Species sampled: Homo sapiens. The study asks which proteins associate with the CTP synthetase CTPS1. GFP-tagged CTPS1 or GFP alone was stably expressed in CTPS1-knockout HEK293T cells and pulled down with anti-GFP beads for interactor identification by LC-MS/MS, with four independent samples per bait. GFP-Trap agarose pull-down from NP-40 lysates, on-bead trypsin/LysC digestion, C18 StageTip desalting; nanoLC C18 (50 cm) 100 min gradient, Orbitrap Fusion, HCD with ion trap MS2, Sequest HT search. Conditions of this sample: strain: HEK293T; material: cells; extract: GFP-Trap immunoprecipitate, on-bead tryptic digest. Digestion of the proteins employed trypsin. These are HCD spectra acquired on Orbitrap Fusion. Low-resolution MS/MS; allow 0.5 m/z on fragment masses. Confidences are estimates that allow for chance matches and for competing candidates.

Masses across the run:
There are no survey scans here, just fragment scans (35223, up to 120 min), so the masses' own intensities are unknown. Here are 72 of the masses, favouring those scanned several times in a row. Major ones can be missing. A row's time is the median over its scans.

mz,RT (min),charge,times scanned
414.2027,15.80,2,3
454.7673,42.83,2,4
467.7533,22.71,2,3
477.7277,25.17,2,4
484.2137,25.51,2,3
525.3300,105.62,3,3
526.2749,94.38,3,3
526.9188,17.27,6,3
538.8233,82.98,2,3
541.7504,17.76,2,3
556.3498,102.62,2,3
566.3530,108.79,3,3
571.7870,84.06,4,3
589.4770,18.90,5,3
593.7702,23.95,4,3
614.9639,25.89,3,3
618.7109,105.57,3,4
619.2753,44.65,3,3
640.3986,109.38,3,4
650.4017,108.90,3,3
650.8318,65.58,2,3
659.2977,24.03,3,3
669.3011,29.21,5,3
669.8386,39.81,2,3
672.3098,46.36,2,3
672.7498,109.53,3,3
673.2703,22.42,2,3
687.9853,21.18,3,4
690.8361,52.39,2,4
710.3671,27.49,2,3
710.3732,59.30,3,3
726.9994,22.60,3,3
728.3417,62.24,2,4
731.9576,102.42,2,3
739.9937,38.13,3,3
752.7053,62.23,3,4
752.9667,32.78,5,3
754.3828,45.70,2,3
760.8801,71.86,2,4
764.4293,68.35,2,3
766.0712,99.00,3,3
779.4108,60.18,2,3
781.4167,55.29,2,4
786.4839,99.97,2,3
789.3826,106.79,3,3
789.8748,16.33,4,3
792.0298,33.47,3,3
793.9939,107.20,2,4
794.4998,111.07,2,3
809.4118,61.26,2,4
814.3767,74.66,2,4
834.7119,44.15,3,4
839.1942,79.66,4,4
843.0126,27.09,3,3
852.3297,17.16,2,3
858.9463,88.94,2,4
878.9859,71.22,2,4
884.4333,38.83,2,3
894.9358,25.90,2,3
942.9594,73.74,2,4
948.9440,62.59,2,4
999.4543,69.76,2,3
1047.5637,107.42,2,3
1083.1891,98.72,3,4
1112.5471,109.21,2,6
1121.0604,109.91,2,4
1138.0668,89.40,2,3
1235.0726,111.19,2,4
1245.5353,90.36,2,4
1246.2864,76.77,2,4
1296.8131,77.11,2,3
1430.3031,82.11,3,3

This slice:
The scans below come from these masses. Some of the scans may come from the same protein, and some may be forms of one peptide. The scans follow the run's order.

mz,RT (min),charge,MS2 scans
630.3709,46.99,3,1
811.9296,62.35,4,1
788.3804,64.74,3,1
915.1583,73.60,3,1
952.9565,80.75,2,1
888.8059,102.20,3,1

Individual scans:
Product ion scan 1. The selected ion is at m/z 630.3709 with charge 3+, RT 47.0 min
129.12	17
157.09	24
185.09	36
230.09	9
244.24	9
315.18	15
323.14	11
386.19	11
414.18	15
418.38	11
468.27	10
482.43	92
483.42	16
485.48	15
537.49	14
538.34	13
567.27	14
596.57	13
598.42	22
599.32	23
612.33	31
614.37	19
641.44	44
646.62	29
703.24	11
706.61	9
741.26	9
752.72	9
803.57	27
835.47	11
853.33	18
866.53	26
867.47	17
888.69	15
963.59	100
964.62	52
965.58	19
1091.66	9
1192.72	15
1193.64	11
First choice: IAVSNIVTQPPQPGAIRK
Estimated probability: 99%
Fragment assignments:
129.12	17	y1-H2O
157.09	24	a2
185.09	36	b2
230.09	9	n/a
244.24	9	y4++
315.18	15	n/a
323.14	11	n/a
386.19	11	n/a
414.18	15	n/a
418.38	11	n/a
468.27	10	b5-NH3
482.43	92	y9++
483.42	16	n/a
485.48	15	n/a
537.49	14	n/a
538.34	13	n/a
567.27	14	n/a
596.57	13	n/a
598.42	22	b6
599.32	23	n/a
612.33	31	n/a
614.37	19	n/a
641.44	44	y6
646.62	29	y12++
703.24	11	y13++
706.61	9	n/a
741.26	9	n/a
752.72	9	n/a
803.57	27	y15++
835.47	11	n/a
853.33	18	y16++
866.53	26	y8
867.47	17	y8 M+1
888.69	15	y17++
963.59	100	y9
964.62	52	y9 M+1
965.58	19	n/a
1091.66	9	y10
1192.72	15	y11
1193.64	11	y11 M+1

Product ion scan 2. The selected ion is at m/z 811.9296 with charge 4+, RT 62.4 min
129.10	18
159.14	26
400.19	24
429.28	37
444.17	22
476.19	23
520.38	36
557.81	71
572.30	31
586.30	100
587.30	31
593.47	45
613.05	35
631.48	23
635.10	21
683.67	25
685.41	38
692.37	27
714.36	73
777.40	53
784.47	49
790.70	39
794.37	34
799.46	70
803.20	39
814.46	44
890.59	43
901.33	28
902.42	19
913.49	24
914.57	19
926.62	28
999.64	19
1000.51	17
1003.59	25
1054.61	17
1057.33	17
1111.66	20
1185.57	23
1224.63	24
First choice: SVQNSHFKEPLVSDEKSSELIITDSITLK
Estimated probability: 90%
Fragment assignments:
129.10	18	y1-H2O
159.14	26	a2
400.19	24	n/a
429.28	37	b4
444.17	22	n/a
476.19	23	n/a
520.38	36	n/a
557.81	71	n/a
572.30	31	n/a
586.30	100	n/a
587.30	31	n/a
593.47	45	n/a
613.05	35	n/a
631.48	23	n/a
635.10	21	n/a
683.67	25	n/a
685.41	38	n/a
692.37	27	n/a
714.36	73	n/a
777.40	53	y7
784.47	49	n/a
790.70	39	n/a
794.37	34	n/a
799.46	70	n/a
803.20	39	n/a
814.46	44	n/a
890.59	43	y8
901.33	28	n/a
902.42	19	n/a
913.49	24	b16++
914.57	19	n/a
926.62	28	n/a
999.64	19	n/a
1000.51	17	n/a
1003.59	25	y9
1054.61	17	n/a
1057.33	17	b9
1111.66	20	n/a
1185.57	23	n/a
1224.63	24	n/a

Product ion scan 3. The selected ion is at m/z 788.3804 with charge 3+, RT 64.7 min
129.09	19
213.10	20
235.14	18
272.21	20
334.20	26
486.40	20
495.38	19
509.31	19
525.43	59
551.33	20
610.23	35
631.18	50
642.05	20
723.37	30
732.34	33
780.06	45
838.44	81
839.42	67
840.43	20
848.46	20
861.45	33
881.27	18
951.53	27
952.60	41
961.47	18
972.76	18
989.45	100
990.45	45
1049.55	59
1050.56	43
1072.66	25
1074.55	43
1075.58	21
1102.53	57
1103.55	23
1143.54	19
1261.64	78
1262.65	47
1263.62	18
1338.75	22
First choice: TSNRASDEQIPDPWSQYLQK
Estimated probability: 90%
Fragment assignments:
129.09	19	y1-H2O
213.10	20	n/a
235.14	18	n/a
272.21	20	n/a
334.20	26	n/a
486.40	20	b9-H2O++
495.38	19	b9++
509.31	19	n/a
525.43	59	y8++
551.33	20	y4
610.23	35	n/a
631.18	50	y10++
642.05	20	n/a
723.37	30	n/a
732.34	33	b7
780.06	45	n/a
838.44	81	n/a
839.42	67	n/a
840.43	20	n/a
848.46	20	n/a
861.45	33	b8
881.27	18	n/a
951.53	27	n/a
952.60	41	y7
961.47	18	a9
972.76	18	n/a
989.45	100	b9
990.45	45	b9 M+1
1049.55	59	y8
1050.56	43	y8 M+1
1072.66	25	n/a
1074.55	43	n/a
1075.58	21	n/a
1102.53	57	b10
1103.55	23	b10 M+1
1143.54	19	n/a
1261.64	78	y10
1262.65	47	y10 M+1
1263.62	18	n/a
1338.75	22	n/a

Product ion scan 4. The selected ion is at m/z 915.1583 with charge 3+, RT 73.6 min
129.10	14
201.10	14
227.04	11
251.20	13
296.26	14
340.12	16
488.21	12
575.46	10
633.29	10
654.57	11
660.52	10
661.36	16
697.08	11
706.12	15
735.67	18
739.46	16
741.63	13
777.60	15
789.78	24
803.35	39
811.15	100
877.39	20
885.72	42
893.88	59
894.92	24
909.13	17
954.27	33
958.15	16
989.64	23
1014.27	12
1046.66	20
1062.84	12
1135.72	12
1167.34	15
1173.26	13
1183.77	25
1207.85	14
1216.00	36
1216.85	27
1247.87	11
First choice: ISIPELLAHPYVQIQTHPVNQM[Oxidation]AK
Estimated probability: 90%
Fragment assignments:
129.10	14	y1-H2O
201.10	14	b2
227.04	11	n/a
251.20	13	n/a
296.26	14	b3-H2O
340.12	16	n/a
488.21	12	n/a
575.46	10	n/a
633.29	10	n/a
654.57	11	n/a
660.52	10	n/a
661.36	16	n/a
697.08	11	y12-H2O++
706.12	15	y12++ or y6
735.67	18	y19+++
739.46	16	n/a
741.63	13	n/a
777.60	15	n/a
789.78	24	n/a
803.35	39	y7
811.15	100	y21+++
877.39	20	n/a
885.72	42	y15++
893.88	59	b16-H2O++ or b16-NH3++
894.92	24	n/a
909.13	17	precursor-H2O+++
954.27	33	y16++
958.15	16	n/a
989.64	23	y17++
1014.27	12	n/a
1046.66	20	n/a
1062.84	12	n/a
1135.72	12	n/a
1167.34	15	y20++
1173.26	13	n/a
1183.77	25	n/a
1207.85	14	n/a
1216.00	36	y21++
1216.85	27	n/a
1247.87	11	n/a

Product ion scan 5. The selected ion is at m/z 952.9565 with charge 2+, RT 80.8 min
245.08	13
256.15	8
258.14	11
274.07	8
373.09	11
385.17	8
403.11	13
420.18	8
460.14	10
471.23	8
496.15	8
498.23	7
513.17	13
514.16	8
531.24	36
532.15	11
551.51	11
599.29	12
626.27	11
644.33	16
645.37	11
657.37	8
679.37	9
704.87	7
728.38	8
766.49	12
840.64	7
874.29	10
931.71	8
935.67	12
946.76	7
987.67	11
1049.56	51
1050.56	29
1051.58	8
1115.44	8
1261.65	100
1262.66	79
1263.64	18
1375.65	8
Against scan 3, this peptide measures about 458.22 Da lighter. The peaks in common include that scan's y4, y8 and y10. Moved by the same mass: scan 3's b7 to 274.07 (b3 here), b8 to 403.11 (b4 here), b9 to 531.24 (b5 here), b10 to 644.33 (b6 here).
First choice: ASDEQIPDPWSQYLQK
Estimated probability: 99%
Fragment assignments:
245.08	13	n/a
256.15	8	b3-H2O
258.14	11	y2-NH3
274.07	8	b3
373.09	11	n/a
385.17	8	b4-H2O
403.11	13	b4
420.18	8	n/a
460.14	10	n/a
471.23	8	n/a
496.15	8	n/a
498.23	7	n/a
513.17	13	b5-H2O
514.16	8	n/a
531.24	36	b5
532.15	11	b5 M+1
551.51	11	y4
599.29	12	n/a
626.27	11	b6-H2O
644.33	16	b6
645.37	11	n/a
657.37	8	n/a
679.37	9	y5
704.87	7	n/a
728.38	8	n/a
766.49	12	y6
840.64	7	n/a
874.29	10	y14++
931.71	8	n/a
935.67	12	n/a
946.76	7	n/a
987.67	11	n/a
1049.56	51	y8
1050.56	29	y8 M+1
1051.58	8	n/a
1115.44	8	n/a
1261.65	100	y10
1262.66	79	y10 M+1
1263.64	18	n/a
1375.65	8	n/a

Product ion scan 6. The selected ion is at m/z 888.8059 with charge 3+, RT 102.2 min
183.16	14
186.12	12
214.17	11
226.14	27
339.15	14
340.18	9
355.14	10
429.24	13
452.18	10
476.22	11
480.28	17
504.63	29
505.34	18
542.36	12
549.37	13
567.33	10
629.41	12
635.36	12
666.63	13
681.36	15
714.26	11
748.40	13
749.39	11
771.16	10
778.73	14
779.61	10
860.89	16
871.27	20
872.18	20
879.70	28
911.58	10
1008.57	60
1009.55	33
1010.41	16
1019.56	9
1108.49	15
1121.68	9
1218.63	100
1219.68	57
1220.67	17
First choice: NVSQLSPDGPLPQLPLPYINSSATR
Estimated probability: 99%
Fragment assignments:
183.16	14	n/a
186.12	12	a2
214.17	11	b2
226.14	27	n/a
339.15	14	n/a
340.18	9	n/a
355.14	10	n/a
429.24	13	b4
452.18	10	n/a
476.22	11	n/a
480.28	17	n/a
504.63	29	n/a
505.34	18	n/a
542.36	12	b5
549.37	13	n/a
567.33	10	n/a
629.41	12	b6
635.36	12	y6
666.63	13	y12++
681.36	15	n/a
714.26	11	n/a
748.40	13	y7
749.39	11	n/a
771.16	10	n/a
778.73	14	n/a
779.61	10	n/a
860.89	16	n/a
871.27	20	n/a
872.18	20	n/a
879.70	28	n/a
911.58	10	y8
1008.57	60	y9
1009.55	33	y9 M+1
1010.41	16	n/a
1019.56	9	n/a
1108.49	15	b11
1121.68	9	y10
1218.63	100	y11
1219.68	57	y11 M+1
1220.67	17	n/a

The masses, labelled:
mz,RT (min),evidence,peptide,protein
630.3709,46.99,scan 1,IAVSNIVTQPPQPGAIRK,TRAPPC8
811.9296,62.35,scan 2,SVQNSHFKEPLVSDEKSSELIITDSITLK,TTK
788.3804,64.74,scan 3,TSNRASDEQIPDPWSQYLQK,TRAPPC8
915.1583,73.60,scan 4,ISIPELLAHPYVQIQTHPVNQM[Oxidation]AK,TTK
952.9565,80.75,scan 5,ASDEQIPDPWSQYLQK,TRAPPC8
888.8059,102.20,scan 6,NVSQLSPDGPLPQLPLPYINSSATR,TRAPPC8

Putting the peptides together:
- Scans 1, 3, 5 and 6: 4 peptides of Trafficking protein particle complex subunit 8 (TRAPPC8, Q9Y2L5). These scans cover residues 70-87, 232-251 and 652-676 of its 1435 residues.
- Scans 2 and 4: 2 peptides of Dual specificity protein kinase TTK (TTK, P33981). These scans cover residues 329-357 and 780-803 of its 857 residues.